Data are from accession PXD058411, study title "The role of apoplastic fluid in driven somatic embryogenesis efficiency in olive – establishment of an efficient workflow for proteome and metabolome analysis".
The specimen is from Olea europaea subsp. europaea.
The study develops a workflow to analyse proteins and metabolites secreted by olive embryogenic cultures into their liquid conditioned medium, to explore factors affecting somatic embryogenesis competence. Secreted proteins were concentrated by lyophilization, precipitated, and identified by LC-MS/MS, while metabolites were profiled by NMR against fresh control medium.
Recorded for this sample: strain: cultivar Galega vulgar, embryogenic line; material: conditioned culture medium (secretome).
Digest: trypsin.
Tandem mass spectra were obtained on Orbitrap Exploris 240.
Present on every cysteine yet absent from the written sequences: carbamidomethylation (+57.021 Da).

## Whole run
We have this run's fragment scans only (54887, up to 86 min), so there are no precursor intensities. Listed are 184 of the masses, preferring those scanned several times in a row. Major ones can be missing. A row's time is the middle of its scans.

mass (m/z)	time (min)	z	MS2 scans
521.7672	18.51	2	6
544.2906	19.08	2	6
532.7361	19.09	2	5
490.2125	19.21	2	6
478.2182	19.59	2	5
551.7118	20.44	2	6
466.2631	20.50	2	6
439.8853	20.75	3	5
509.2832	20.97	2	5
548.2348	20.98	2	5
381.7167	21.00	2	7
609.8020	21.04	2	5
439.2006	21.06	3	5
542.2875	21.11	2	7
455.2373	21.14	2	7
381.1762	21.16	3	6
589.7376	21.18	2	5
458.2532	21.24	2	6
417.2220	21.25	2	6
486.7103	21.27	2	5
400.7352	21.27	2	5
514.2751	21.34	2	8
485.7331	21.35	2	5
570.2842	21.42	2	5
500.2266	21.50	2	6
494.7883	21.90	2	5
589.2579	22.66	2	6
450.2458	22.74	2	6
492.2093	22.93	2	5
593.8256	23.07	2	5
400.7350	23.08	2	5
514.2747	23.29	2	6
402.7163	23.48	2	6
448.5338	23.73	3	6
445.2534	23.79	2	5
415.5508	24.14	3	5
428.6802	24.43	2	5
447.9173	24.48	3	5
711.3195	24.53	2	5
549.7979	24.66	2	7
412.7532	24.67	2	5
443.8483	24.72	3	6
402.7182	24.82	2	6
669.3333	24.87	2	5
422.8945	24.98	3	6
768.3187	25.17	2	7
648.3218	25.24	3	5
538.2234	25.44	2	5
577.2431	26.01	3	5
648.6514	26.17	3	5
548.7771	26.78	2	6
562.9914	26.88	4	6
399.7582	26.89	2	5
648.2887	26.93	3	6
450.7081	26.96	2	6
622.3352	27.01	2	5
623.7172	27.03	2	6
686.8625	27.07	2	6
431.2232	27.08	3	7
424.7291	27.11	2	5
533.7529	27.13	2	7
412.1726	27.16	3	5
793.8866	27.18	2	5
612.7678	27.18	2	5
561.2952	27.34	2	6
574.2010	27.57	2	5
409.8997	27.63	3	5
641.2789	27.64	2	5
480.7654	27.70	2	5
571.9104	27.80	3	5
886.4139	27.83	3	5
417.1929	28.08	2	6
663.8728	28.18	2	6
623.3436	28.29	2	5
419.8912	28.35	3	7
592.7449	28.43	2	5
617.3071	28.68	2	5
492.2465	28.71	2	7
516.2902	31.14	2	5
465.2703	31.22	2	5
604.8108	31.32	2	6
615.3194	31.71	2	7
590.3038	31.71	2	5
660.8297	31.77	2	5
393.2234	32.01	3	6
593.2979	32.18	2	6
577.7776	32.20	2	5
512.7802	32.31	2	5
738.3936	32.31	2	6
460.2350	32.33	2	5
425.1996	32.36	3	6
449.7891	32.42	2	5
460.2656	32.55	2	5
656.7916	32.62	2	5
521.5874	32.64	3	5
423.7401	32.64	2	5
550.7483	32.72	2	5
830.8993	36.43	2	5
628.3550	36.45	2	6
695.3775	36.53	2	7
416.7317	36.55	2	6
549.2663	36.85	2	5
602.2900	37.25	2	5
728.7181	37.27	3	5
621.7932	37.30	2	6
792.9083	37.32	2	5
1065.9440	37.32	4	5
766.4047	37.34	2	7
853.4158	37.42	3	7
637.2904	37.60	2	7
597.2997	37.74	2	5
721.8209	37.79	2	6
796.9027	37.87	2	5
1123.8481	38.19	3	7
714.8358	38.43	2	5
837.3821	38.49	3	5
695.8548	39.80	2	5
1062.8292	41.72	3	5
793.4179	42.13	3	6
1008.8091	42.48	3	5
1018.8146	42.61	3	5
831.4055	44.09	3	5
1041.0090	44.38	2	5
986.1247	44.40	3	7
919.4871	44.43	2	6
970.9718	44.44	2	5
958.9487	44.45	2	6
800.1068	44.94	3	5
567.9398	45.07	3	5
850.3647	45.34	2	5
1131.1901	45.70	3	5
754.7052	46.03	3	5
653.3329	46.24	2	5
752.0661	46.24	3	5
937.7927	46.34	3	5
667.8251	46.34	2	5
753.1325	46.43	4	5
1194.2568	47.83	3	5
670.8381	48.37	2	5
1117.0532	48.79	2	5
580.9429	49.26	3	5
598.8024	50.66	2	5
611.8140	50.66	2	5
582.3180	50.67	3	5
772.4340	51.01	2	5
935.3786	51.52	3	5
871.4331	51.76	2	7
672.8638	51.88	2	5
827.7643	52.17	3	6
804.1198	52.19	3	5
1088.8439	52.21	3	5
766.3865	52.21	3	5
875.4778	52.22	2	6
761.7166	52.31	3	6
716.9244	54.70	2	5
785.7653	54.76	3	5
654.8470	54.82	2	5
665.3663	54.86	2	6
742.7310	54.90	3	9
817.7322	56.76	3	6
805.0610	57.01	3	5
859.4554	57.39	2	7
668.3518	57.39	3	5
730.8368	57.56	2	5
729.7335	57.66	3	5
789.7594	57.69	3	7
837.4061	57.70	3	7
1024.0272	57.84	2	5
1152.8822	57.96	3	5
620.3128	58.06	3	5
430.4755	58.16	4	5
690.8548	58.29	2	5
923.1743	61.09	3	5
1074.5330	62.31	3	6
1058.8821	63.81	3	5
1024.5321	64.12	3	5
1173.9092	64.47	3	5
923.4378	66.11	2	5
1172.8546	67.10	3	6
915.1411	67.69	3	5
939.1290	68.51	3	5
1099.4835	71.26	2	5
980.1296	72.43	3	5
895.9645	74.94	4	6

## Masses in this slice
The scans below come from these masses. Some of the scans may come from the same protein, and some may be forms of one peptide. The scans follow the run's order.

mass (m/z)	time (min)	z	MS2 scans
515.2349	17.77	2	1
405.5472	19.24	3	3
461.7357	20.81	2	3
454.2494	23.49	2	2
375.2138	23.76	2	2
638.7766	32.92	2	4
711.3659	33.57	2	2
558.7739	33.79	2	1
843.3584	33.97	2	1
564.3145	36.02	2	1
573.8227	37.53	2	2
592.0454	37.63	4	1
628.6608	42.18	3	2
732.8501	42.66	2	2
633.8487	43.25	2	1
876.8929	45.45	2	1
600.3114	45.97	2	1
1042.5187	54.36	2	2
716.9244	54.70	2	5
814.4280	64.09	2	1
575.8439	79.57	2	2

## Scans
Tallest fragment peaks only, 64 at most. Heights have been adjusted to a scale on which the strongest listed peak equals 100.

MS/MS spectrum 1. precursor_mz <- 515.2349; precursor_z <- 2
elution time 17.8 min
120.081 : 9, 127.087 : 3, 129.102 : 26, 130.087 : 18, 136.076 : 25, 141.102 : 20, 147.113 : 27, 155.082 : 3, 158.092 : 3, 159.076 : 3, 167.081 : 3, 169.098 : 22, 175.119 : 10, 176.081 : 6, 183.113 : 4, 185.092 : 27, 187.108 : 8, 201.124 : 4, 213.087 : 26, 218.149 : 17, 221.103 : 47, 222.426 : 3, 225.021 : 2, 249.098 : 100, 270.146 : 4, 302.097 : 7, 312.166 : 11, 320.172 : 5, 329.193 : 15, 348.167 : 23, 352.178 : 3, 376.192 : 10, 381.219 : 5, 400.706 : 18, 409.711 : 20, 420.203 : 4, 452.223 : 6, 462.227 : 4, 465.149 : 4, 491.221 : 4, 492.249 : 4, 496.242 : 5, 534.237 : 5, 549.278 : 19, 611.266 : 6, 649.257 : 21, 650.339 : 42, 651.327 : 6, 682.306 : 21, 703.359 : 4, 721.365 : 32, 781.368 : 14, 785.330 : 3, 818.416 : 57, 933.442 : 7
Top hit: (pyro)-QHVADDYAK
Assignment confidence: almost certain, 99%
Protein: Alpha-mannosidase (OLEA9_A030992, A0A8S0TS79)
Identified fragments: 147.113: y1, 218.149: y2, 381.219: y3, 496.242: y4, 611.266: y5, 682.306: y6, 781.368: y7, 249.098: b2, 348.167: b3, 534.237: b5, 649.257: b6, 129.102: y1-H2O, 130.087: y1-NH3, 201.124: y2-NH3, 221.103: a2, 320.172: a3, 302.097: internal-ADD, 136.076: imm(Y)

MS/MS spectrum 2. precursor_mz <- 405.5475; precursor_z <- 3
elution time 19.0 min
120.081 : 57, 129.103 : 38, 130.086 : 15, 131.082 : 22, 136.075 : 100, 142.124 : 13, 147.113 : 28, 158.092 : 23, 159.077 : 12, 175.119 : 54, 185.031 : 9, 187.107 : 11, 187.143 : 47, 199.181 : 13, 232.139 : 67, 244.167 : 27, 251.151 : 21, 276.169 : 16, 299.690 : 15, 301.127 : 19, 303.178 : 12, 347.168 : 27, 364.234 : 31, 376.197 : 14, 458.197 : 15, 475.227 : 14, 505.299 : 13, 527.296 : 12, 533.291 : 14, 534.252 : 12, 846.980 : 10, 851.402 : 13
Top hit: LIHYVNQDGR
Assignment confidence: almost certain, 99%
Protein: Alpha-mannosidase (OLEA9_A030992, A0A8S0TS79)
Identified fragments: 175.119: y1, 232.139: y2, 347.168: y3, 475.227: y4, 851.402: y7, 364.234: b3, 527.296: b4, 158.092: y1-NH3, 458.197: y4-NH3, 199.181: a2, 251.151: internal-IH, 301.127: internal-HY, 136.075: imm(Y)

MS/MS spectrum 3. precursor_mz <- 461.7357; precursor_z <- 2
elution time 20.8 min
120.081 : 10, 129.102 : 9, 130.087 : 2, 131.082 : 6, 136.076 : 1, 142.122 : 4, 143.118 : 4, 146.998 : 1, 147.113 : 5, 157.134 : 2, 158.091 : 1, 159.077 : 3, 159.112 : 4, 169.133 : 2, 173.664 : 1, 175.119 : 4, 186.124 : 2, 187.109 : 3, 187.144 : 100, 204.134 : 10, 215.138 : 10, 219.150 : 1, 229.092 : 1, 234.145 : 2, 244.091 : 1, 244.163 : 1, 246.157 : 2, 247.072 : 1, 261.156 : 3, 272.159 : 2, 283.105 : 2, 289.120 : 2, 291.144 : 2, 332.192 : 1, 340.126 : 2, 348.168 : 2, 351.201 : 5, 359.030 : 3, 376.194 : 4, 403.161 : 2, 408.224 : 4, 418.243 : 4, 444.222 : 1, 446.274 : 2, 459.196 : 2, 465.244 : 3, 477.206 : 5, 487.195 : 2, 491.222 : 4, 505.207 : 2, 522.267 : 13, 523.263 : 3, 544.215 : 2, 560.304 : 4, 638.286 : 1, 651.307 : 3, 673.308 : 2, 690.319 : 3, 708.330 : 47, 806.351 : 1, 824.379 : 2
Top hit: TLGEGNFGK
Assignment confidence: almost certain, 99%
Protein: non-specific serine/threonine protein kinase (OLEA9_A072829, A0A8S0R245)
Identified fragments: 147.113: y1, 204.134: y2, 351.201: y3, 465.244: y4, 522.267: y5, 651.307: y6, 708.330: y7, 215.138: b2, 272.159: b3, 129.102: y1-H2O, 130.087: y1-NH3, 186.124: y2-H2O, 187.109: y2-NH3, 690.319: y7-H2O, 187.144: a2, 244.163: a3, 244.091: internal-GEG, 120.081: imm(F)

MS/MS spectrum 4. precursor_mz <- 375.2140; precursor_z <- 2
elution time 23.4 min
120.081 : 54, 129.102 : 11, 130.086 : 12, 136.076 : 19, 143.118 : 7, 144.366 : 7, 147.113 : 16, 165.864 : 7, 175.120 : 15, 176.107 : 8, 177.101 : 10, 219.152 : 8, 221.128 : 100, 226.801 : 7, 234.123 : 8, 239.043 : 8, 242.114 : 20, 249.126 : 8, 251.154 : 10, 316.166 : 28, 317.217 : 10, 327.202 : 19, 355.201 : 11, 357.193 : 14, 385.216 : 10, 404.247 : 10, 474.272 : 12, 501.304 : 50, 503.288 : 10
Top hit: TFPSGIK
Assignment confidence: about even, 55%
Runners-up: anything else, about even, 45%
Protein: Alpha-galactosidase (OLEA9_A040723, A0A8S0QJ11), if the peptide is right
Identified fragments: 147.113: y1, 317.217: y3, 404.247: y4, 501.304: y5, 251.154: y5^2+, 249.126: b2, 129.102: y1-H2O, 130.086: y1-NH3, 221.128: a2, 242.114: internal-PSG, 120.081: imm(F)

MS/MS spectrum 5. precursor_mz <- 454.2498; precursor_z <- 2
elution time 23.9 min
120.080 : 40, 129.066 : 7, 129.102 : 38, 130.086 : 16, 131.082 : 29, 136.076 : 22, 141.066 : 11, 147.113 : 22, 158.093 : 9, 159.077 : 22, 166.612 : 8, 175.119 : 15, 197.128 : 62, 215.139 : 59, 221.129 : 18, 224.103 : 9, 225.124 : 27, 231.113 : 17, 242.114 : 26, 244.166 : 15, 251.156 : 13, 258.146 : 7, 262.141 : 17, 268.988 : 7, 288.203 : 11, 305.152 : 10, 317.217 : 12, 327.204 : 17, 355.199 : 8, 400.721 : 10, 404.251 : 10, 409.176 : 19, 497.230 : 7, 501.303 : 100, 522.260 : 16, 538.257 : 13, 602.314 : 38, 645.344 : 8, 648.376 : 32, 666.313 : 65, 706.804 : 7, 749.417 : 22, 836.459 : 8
Top hit: ASTFPSGIK
Assignment confidence: almost certain, 99%
Protein: Alpha-galactosidase (OLEA9_A040723, A0A8S0QJ11)
Identified fragments: 147.113: y1, 317.217: y3, 404.251: y4, 501.303: y5, 251.156: y5^2+, 648.376: y6, 749.417: y7, 836.459: y8, 159.077: b2, 129.102: y1-H2O, 130.086: y1-NH3, 141.066: b2-H2O, 242.114: b3-H2O, 131.082: a2, 258.146: internal-SGI, 355.199: internal-PSGI, 120.080: imm(F)

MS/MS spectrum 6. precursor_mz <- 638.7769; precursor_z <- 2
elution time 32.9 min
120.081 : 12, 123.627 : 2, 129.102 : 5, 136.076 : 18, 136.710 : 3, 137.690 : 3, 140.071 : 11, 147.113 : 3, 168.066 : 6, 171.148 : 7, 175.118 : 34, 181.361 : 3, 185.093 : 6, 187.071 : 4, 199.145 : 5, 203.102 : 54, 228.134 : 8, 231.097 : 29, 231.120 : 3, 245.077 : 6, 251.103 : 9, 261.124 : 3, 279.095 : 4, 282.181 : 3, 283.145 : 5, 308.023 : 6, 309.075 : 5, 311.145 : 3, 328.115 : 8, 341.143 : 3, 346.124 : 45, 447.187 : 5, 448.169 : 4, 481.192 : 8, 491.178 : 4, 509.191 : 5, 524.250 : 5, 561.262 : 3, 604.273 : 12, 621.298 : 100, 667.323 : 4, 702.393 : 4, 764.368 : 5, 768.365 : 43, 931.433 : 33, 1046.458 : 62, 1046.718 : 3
Top hit: TEDYFPYADR
Assignment confidence: almost certain, 99%
Protein: Alpha-mannosidase (OLEA9_A030992, A0A8S0TS79)
Identified fragments: 175.118: y1, 524.250: y4, 621.298: y5, 768.365: y6, 931.433: y7, 1046.458: y8, 231.097: b2, 346.124: b3, 509.191: b4, 604.273: y5-NH3, 328.115: b3-H2O, 491.178: b4-H2O, 203.102: a2, 481.192: a4, 187.071: internal-AD, 245.077: internal-ED, 251.103: internal-DY-CO, 261.124: internal-PY, 279.095: internal-DY, 447.187: internal-PYAD, 120.081: imm(F), 136.076: imm(Y)

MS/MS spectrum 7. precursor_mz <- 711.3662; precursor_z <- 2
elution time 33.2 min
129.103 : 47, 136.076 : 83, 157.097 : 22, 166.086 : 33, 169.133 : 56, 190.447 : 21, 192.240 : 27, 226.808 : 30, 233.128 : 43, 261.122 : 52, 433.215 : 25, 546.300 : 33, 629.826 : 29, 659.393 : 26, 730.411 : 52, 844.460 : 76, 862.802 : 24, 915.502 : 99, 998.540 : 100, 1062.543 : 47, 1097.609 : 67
Top hit: YPVM(ox)ANALLNSGR
Assignment confidence: almost certain, 99%
Protein: Alpha-galactosidase (OLEA9_A040723, A0A8S0QJ11)
Identified fragments: 433.215: y4, 546.300: y5, 659.393: y6, 730.411: y7, 844.460: y8, 915.502: y9, 1062.543: y10, 629.826: y12^2+, 261.122: b2, 998.540: y10-CH4SO, 1097.609: y11-CH4SO, 233.128: a2, 136.076: imm(Y)

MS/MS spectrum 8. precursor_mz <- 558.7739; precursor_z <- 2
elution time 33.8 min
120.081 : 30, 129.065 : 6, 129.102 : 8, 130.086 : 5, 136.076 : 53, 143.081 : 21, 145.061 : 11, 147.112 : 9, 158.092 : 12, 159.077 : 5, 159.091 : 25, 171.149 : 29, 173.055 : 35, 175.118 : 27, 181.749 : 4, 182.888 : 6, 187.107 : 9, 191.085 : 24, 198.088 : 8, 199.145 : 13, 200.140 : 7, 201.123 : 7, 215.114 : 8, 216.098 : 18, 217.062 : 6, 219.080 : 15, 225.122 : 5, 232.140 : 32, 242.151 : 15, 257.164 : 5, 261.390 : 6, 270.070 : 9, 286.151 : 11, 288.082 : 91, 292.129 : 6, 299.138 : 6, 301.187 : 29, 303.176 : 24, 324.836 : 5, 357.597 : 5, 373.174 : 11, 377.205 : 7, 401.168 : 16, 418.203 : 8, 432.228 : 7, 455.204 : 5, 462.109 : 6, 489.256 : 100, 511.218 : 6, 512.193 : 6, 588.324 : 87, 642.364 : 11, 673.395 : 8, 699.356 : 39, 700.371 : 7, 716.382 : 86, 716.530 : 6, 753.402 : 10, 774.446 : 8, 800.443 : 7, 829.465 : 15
Top hit: DGDLQVWAGR
Assignment confidence: almost certain, 99%
Protein: Alpha-galactosidase (OLEA9_A040723, A0A8S0QJ11)
Identified fragments: 175.118: y1, 232.140: y2, 303.176: y3, 489.256: y4, 588.324: y5, 716.382: y6, 829.465: y7, 173.055: b2, 288.082: b3, 401.168: b4, 158.092: y1-NH3, 215.114: y2-NH3, 286.151: y3-NH3, 699.356: y6-NH3, 270.070: b3-H2O, 511.218: b5-H2O, 512.193: b5-NH3, 145.061: a2, 373.174: a4, 129.065: internal-AG, 242.151: internal-LQ, 159.091: imm(W)

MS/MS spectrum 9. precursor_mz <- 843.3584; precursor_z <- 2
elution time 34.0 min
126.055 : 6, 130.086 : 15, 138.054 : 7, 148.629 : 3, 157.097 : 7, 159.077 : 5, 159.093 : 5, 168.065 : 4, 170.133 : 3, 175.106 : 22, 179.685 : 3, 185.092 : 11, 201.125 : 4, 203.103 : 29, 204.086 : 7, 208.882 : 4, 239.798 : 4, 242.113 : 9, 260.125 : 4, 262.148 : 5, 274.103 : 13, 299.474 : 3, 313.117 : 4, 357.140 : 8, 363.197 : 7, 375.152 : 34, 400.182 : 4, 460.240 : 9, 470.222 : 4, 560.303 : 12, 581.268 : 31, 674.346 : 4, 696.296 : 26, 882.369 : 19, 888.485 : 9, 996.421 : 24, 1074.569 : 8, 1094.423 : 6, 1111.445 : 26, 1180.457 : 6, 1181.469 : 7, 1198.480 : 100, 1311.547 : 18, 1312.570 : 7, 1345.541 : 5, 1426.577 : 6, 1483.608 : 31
Top hit: TTGDISDNWDSMTSR
Assignment confidence: almost certain, 99%
Protein: Alpha-galactosidase (OLEA9_A040723, A0A8S0QJ11)
Identified fragments: 262.148: y2, 363.197: y3, 581.268: y5, 696.296: y6, 882.369: y7, 996.421: y8, 1111.445: y9, 1198.480: y10, 1311.547: y11, 1426.577: y12, 1483.608: y13, 203.103: b2, 260.125: b3, 375.152: b4, 1094.423: y9-NH3, 1180.457: y10-H2O, 1181.469: y10-NH3, 185.092: b2-H2O, 242.113: b3-H2O, 357.140: b4-H2O, 470.222: b5-H2O, 175.106: a2, 159.077: internal-TG, 201.125: internal-IS, 274.103: internal-TGD, 159.093: imm(W)

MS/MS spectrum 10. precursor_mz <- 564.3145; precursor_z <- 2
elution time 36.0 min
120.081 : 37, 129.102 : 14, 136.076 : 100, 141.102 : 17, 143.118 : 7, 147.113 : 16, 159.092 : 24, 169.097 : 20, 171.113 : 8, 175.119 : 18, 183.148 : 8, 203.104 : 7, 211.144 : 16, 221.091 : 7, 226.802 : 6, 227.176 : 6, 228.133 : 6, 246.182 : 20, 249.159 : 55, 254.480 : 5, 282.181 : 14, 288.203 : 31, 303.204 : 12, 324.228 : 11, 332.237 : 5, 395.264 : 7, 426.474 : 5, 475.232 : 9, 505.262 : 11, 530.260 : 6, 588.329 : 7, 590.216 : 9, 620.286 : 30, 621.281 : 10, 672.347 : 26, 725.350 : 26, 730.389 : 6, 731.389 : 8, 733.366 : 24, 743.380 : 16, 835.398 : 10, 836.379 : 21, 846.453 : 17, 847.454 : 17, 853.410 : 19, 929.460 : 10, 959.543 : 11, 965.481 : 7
Top hit: APLLIGCDIR
Assignment confidence: almost certain, 99%
Protein: Alpha-galactosidase (OLEA9_A040723, A0A8S0QJ11)
Identified fragments: 175.119: y1, 288.203: y2, 620.286: y5, 733.366: y6, 846.453: y7, 959.543: y8, 169.097: b2, 282.181: b3, 395.264: b4, 141.102: a2, 324.228: internal-PLL, 847.454: y7 isotope

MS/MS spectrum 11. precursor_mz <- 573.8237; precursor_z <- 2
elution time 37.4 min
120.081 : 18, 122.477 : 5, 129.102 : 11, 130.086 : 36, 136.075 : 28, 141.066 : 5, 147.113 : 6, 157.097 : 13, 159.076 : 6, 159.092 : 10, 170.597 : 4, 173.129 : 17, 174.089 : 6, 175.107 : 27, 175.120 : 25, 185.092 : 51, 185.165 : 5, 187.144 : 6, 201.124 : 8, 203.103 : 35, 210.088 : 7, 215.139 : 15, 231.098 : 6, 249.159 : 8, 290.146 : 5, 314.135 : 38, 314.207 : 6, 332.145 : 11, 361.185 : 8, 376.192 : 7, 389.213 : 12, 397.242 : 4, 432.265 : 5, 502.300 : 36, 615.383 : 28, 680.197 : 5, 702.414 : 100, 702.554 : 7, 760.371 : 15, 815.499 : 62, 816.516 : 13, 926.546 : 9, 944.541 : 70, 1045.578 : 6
Top hit: TTELSILVDR
Assignment confidence: almost certain, 99%
Protein: Alpha-mannosidase (OLEA9_A030992, A0A8S0TS79)
Identified fragments: 175.120: y1, 290.146: y2, 389.213: y3, 502.300: y4, 615.383: y5, 702.414: y6, 815.499: y7, 944.541: y8, 203.103: b2, 332.145: b3, 185.092: b2-H2O, 314.135: b3-H2O, 175.107: a2, 173.129: internal-LS-CO, 201.124: internal-LS, 231.098: internal-TE, 314.207: internal-LSI

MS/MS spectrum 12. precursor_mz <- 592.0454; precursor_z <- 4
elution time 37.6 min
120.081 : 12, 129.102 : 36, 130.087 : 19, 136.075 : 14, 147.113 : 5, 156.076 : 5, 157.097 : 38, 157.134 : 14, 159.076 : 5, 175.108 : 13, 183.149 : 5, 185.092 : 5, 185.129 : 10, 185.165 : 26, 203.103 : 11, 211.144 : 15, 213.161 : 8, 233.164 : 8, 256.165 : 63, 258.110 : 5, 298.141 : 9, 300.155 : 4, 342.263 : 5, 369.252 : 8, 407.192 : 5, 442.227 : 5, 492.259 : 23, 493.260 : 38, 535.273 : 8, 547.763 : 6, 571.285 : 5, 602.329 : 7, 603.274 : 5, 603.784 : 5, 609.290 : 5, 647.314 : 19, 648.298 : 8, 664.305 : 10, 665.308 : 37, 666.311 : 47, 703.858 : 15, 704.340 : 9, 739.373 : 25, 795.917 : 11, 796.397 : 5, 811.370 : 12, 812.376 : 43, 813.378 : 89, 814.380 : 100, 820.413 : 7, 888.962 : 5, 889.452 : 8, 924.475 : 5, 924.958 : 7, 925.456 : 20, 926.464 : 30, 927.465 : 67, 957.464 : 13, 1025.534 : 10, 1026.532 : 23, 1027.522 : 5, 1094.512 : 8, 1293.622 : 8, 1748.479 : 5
Top hit: TTDSLADALAIAQHHDAVTGTEK
Assignment confidence: almost certain, 99%
Protein: Alpha-mannosidase (OLEA9_A030992, A0A8S0TS79)
Identified fragments: 147.113: y1, 535.273: y5, 820.413: y8, 957.464: y9, 1094.512: y10, 547.763: y10^2+, 1293.622: y12, 647.314: y12^2+, 703.858: y13^2+, 739.373: y14^2+, 493.260: y14^3+, 795.917: y15^2+, 924.475: y18^2+, 203.103: b2, 129.102: y1-H2O, 130.087: y1-NH3, 603.274: y11-NH3^2+, 185.092: b2-H2O, 175.108: a2, 256.165: internal-ALA, 258.110: internal-ADA, 300.155: internal-LAD, 369.252: internal-ALAI

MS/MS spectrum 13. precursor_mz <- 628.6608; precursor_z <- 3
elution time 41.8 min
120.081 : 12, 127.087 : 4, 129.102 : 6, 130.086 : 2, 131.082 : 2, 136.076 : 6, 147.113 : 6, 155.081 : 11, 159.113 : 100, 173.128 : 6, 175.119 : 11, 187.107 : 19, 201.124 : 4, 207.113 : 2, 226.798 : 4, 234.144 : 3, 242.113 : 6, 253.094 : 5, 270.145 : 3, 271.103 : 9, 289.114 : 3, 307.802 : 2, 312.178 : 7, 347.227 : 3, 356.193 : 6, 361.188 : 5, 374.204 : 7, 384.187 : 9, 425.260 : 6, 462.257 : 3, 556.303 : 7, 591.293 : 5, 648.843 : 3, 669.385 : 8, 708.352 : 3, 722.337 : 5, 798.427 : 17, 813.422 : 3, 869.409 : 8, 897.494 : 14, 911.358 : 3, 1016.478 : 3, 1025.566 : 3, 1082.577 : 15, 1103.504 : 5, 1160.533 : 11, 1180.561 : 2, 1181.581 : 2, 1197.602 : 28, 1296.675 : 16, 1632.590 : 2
Top hit: SVGGSSIVDGQVELMLHR
Assignment confidence: almost certain, 99%
Protein: Alpha-mannosidase (OLEA9_A030992, A0A8S0TS79)
Identified fragments: 175.119: y1, 312.178: y2, 425.260: y3, 556.303: y4, 669.385: y5, 798.427: y6, 897.494: y7, 1025.566: y8, 1082.577: y9, 1197.602: y10, 1296.675: y11, 648.843: y11^2+, 187.107: b2, 270.145: y4-NH3^2+, 1180.561: y10-NH3, 159.113: a2, 173.128: internal-SI-CO, 201.124: internal-SI, 289.114: internal-GGSS

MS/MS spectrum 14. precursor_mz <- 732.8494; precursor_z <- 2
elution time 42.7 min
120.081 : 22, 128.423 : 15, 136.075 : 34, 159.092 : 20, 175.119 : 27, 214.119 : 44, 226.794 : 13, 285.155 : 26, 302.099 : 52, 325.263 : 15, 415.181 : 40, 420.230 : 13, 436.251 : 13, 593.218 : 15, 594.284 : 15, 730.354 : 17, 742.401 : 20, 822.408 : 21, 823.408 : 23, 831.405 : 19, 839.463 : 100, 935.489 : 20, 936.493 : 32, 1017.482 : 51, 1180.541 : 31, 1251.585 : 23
Top hit: VNAYWTGYFTSR
Assignment confidence: almost certain, 99%
Protein: Alpha-mannosidase (OLEA9_A030992, A0A8S0TS79)
Identified fragments: 175.119: y1, 730.354: y6, 831.405: y7, 1017.482: y8, 1180.541: y9, 1251.585: y10, 214.119: b2, 285.155: b3, 120.081: imm(F), 136.075: imm(Y), 159.092: imm(W)

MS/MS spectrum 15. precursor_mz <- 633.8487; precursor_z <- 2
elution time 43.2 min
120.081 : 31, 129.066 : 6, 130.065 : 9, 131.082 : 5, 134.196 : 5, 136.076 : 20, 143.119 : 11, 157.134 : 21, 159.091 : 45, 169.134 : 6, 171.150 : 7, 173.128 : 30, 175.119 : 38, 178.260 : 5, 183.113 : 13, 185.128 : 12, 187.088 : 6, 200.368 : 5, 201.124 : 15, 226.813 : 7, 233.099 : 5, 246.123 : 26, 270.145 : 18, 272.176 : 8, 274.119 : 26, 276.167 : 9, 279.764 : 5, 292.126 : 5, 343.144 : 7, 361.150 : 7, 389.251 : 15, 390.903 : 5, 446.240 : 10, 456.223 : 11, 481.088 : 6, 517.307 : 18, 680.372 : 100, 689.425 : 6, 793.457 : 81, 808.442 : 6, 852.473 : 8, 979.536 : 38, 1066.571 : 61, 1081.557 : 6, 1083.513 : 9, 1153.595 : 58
Top hit: ISSWIYQITR
Assignment confidence: almost certain, 99%
Protein: Alpha-mannosidase (OLEA9_A030992, A0A8S0TS79)
Identified fragments: 175.119: y1, 276.167: y2, 389.251: y3, 517.307: y4, 680.372: y5, 793.457: y6, 979.536: y7, 1066.571: y8, 1153.595: y9, 201.124: b2, 183.113: b2-H2O, 270.145: b3-H2O, 456.223: b4-H2O, 173.128: a2, 246.123: internal-SW-CO, 274.119: internal-SW, 361.150: internal-SSW, 136.076: imm(Y), 159.091: imm(W)

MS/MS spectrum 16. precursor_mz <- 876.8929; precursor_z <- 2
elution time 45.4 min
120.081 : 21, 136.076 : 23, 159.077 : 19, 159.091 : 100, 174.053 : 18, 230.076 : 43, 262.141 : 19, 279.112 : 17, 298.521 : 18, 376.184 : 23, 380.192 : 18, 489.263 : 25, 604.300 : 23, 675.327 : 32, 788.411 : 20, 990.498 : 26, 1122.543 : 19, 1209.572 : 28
Top hit: DNWESMTTIADINDK
Assignment confidence: more likely than not, 70%
Runners-up: DNWESMTTIADLNDK, less likely, 30%
Protein: a variant or close relative of Alpha-galactosidase (OLEA9_A040723, A0A8S0QJ11)
Identified fragments, taking the likeliest candidate: 262.141: y2, 376.184: y3, 489.263: y4, 604.300: y5, 675.327: y6, 788.411: y7, 990.498: y9, 230.076: b2, 159.091: imm(W)

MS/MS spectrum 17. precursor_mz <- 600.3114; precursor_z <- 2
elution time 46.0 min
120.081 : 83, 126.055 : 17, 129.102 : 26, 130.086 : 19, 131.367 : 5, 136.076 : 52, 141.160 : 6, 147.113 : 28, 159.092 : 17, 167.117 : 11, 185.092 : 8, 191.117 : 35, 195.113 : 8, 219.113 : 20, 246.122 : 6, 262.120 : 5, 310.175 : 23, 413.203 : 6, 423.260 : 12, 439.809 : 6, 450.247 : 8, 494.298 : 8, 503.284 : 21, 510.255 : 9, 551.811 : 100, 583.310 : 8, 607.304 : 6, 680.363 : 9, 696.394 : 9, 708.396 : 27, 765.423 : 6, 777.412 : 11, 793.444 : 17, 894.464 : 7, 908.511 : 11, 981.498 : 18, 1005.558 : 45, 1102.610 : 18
Top hit: FASWGIDYLK
Assignment confidence: highly likely, 85%
Runners-up: anything else, less likely, 15%
Protein: Alpha-galactosidase (OLEA9_A040723, A0A8S0QJ11)
Identified fragments: 147.113: y1, 423.260: y3, 708.396: y6, 894.464: y7, 981.498: y8, 219.113: b2, 129.102: y1-H2O, 130.086: y1-NH3, 191.117: a2, 120.081: imm(F), 136.076: imm(Y), 159.092: imm(W)

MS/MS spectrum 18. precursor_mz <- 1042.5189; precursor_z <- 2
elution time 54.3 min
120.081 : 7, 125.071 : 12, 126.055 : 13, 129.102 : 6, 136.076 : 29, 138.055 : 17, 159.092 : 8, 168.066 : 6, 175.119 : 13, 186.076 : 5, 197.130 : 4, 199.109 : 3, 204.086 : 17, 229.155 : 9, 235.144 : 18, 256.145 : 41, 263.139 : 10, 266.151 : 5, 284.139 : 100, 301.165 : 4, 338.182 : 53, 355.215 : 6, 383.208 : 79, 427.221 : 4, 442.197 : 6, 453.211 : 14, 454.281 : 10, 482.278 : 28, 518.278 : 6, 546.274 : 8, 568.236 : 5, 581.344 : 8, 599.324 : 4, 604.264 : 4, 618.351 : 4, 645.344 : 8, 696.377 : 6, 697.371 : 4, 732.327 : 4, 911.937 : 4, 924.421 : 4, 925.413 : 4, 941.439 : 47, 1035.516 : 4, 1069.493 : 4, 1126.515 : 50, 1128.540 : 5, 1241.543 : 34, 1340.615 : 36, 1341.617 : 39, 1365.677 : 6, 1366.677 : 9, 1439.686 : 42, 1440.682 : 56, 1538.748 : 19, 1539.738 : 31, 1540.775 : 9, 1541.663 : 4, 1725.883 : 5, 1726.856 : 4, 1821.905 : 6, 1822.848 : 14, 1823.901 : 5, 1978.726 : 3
Top hit: YVPWVVVDGQPLYDDYR
Assignment confidence: highly likely, 90%
Protein: Gamma-interferon-inducible lysosomal thiol reductase-like (OLEA9_A075771, A0A8S0T7S4)
Identified fragments: 175.119: y1, 338.182: y2, 453.211: y3, 568.236: y4, 941.439: y7, 1069.493: y8, 1126.515: y9, 1241.543: y10, 1340.615: y11, 1439.686: y12, 1538.748: y13, 1821.905: y15, 263.139: b2, 546.274: b4, 645.344: b5, 924.421: y7-NH3, 235.144: a2, 518.278: a4, 383.208: internal-VPW, 482.278: internal-VPWV, 581.344: internal-PWVVV, 604.264: internal-PLYDD, 696.377: internal-PWVVVD, 136.076: imm(Y), 159.092: imm(W), 1341.617: y11 isotope, 1440.682: y12 isotope, 1539.738: y13 isotope

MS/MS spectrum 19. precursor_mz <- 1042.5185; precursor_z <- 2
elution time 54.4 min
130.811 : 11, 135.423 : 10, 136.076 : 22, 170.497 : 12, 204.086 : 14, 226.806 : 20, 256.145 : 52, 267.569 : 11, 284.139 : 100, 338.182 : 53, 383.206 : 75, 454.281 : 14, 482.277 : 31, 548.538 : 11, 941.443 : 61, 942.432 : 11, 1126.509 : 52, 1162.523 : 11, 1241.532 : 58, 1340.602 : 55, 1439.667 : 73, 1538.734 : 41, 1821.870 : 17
Same precursor as scan 18 and at about the same time. Shared peaks include scan 18's y2, y9, y10, y11, y12, y13 and y15.
Top hit: YVPWVVVDGQPLYDDYR
Assignment confidence: highly likely, 90%
Protein: Gamma-interferon-inducible lysosomal thiol reductase-like (OLEA9_A075771, A0A8S0T7S4)
Identified fragments: 338.182: y2, 1126.509: y9, 1241.532: y10, 1340.602: y11, 1439.667: y12, 1538.734: y13, 1821.870: y15, 256.145: internal-PW-CO, 284.139: internal-PW, 383.206: internal-VPW, 136.076: imm(Y)

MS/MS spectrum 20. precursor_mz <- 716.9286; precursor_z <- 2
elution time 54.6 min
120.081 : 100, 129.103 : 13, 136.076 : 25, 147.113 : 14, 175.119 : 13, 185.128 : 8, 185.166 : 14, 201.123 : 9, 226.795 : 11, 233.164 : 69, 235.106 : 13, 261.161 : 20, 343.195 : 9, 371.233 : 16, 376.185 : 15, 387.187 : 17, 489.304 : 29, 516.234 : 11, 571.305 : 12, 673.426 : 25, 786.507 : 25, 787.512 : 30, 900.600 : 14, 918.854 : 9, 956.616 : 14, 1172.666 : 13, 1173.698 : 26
Top hit: LFDTGIIAITQLK
Assignment confidence: almost certain, 99%
Protein: Gamma-interferon-inducible lysosomal thiol reductase-like (OLEA9_A075771, A0A8S0T7S4)
Identified fragments: 147.113: y1, 489.304: y4, 673.426: y6, 786.507: y7, 956.616: y9, 261.161: b2, 376.185: b3, 129.103: y1-H2O, 371.233: y3-NH3, 233.164: a2, 185.128: internal-IA, 343.195: internal-ITQ, 387.187: internal-DTGI, 120.081: imm(F)

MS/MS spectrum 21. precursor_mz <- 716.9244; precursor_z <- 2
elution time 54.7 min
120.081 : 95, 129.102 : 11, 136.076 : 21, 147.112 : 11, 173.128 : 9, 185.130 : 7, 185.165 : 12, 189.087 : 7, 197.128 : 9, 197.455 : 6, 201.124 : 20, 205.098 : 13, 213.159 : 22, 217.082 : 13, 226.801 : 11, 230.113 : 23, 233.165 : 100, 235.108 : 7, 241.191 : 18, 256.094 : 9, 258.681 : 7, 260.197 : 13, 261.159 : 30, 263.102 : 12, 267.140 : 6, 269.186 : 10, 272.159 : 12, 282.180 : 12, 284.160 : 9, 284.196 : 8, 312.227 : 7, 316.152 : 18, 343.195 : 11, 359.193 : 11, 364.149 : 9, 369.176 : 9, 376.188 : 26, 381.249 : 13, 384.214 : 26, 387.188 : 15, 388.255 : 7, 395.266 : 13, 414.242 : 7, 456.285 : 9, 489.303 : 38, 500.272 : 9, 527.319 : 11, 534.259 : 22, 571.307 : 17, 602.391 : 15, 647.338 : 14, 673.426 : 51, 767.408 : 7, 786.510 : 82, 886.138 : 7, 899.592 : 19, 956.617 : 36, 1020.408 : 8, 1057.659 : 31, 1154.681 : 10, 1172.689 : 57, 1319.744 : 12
The same precursor as scan 20 and at about the same time. The peaks in common include that scan's b2, b3, y1, y4, y6, y7 and y9.
Top hit: LFDTGIIAITQLK
Assignment confidence: almost certain, 99%
Protein: Gamma-interferon-inducible lysosomal thiol reductase-like (OLEA9_A075771, A0A8S0T7S4)
Identified fragments: 147.112: y1, 260.197: y2, 388.255: y3, 489.303: y4, 602.391: y5, 673.426: y6, 786.510: y7, 899.592: y8, 956.617: y9, 1057.659: y10, 1172.689: y11, 1319.744: y12, 261.159: b2, 376.188: b3, 534.259: b5, 647.338: b6, 129.102: y1-H2O, 1154.681: y11-H2O, 233.165: a2, 185.130: internal-IA, 189.087: internal-DT-CO, 217.082: internal-DT, 230.113: internal-TQ, 235.108: internal-FD-CO, 263.102: internal-FD, 272.159: internal-TGI, 284.196: internal-GII, 343.195: internal-ITQ, 364.149: internal-FDT, 387.188: internal-DTGI, 456.285: internal-ITQL, 120.081: imm(F)

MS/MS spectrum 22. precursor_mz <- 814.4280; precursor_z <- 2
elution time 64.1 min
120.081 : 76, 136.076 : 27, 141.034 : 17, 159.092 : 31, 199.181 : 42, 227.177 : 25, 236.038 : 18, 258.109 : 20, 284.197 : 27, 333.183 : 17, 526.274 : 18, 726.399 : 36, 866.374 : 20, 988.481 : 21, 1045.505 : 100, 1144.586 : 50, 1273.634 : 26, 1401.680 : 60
Top hit: LLGAEVGFDSLFFGR
Assignment confidence: almost certain, 99%
Protein: Alpha-mannosidase (OLEA9_A030992, A0A8S0TS79)
Identified fragments: 526.274: y4, 726.399: y6, 988.481: y8, 1045.505: y9, 1144.586: y10, 1273.634: y11, 1401.680: y13, 227.177: b2, 284.197: b3, 199.181: a2, 258.109: internal-GAE, 120.081: imm(F)

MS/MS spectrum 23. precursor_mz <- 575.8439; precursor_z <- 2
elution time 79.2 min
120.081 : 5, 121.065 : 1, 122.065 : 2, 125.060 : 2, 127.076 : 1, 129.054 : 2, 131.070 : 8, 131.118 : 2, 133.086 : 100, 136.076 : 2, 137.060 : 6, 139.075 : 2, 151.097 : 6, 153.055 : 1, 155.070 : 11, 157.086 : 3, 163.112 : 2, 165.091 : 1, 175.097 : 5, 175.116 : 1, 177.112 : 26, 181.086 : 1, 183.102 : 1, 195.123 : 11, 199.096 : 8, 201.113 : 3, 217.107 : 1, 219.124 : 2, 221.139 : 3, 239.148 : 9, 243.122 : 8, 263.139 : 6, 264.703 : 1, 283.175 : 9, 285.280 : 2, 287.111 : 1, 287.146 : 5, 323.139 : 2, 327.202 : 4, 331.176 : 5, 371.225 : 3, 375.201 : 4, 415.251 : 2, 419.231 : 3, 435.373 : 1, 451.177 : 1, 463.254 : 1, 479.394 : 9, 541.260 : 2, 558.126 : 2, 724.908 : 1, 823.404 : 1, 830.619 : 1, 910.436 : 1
Top hit: unidentified

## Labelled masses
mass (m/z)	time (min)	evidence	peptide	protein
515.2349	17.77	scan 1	(pyro)-QHVADDYAK	Alpha-mannosidase (A0A8S0TS79)
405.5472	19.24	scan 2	LIHYVNQDGR	Alpha-mannosidase (A0A8S0TS79)
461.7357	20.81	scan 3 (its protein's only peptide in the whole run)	TLGEGNFGK	non-specific serine/threonine protein kinase (A0A8S0R245) (rests on one peptide)
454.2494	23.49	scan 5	ASTFPSGIK	Alpha-galactosidase (A0A8S0QJ11)
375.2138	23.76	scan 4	TFPSGIK (uncertain)	Alpha-galactosidase (A0A8S0QJ11), if the peptide is right
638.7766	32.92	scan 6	TEDYFPYADR	Alpha-mannosidase (A0A8S0TS79)
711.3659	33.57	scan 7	YPVM(ox)ANALLNSGR	Alpha-galactosidase (A0A8S0QJ11)
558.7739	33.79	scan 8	DGDLQVWAGR	Alpha-galactosidase (A0A8S0QJ11)
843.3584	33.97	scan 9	TTGDISDNWDSMTSR	Alpha-galactosidase (A0A8S0QJ11)
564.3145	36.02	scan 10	APLLIGCDIR	Alpha-galactosidase (A0A8S0QJ11)
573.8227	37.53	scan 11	TTELSILVDR	Alpha-mannosidase (A0A8S0TS79)
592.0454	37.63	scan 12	TTDSLADALAIAQHHDAVTGTEK	Alpha-mannosidase (A0A8S0TS79)
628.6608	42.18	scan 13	SVGGSSIVDGQVELMLHR	Alpha-mannosidase (A0A8S0TS79)
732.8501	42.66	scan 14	VNAYWTGYFTSR	Alpha-mannosidase (A0A8S0TS79)
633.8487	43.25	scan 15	ISSWIYQITR	Alpha-mannosidase (A0A8S0TS79)
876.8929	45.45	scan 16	DNWESMTTIADINDK (I or L uncertain)	a variant or close relative of Alpha-galactosidase (A0A8S0QJ11)
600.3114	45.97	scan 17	FASWGIDYLK	Alpha-galactosidase (A0A8S0QJ11)
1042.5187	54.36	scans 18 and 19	YVPWVVVDGQPLYDDYR	Gamma-interferon-inducible lysosomal thiol reductase-like (A0A8S0T7S4)
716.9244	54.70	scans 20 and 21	LFDTGIIAITQLK	Gamma-interferon-inducible lysosomal thiol reductase-like (A0A8S0T7S4)
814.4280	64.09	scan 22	LLGAEVGFDSLFFGR	Alpha-mannosidase (A0A8S0TS79)
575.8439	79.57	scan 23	unknown	-

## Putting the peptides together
- Scans 1, 2, 6, 11, 12, 13, 14, 15 and 22: 9 peptides of Alpha-mannosidase (OLEA9_A030992, A0A8S0TS79). These scans cover residues 181-195, 309-318, 344-365, 396-427, 681-690 and 776-803 of its 1002 residues.
- Scans 5, 7, 8, 9, 10, 16 and 17: 7 peptides of Alpha-galactosidase (OLEA9_A040723, A0A8S0QJ11) or of its close relatives. Scan 4 may belong here too.
- Scans 18, 19, 20 and 21: 2 peptides of Gamma-interferon-inducible lysosomal thiol reductase-like (OLEA9_A075771, A0A8S0T7S4). These scans cover residues 85-97 and 202-218 of its 269 residues.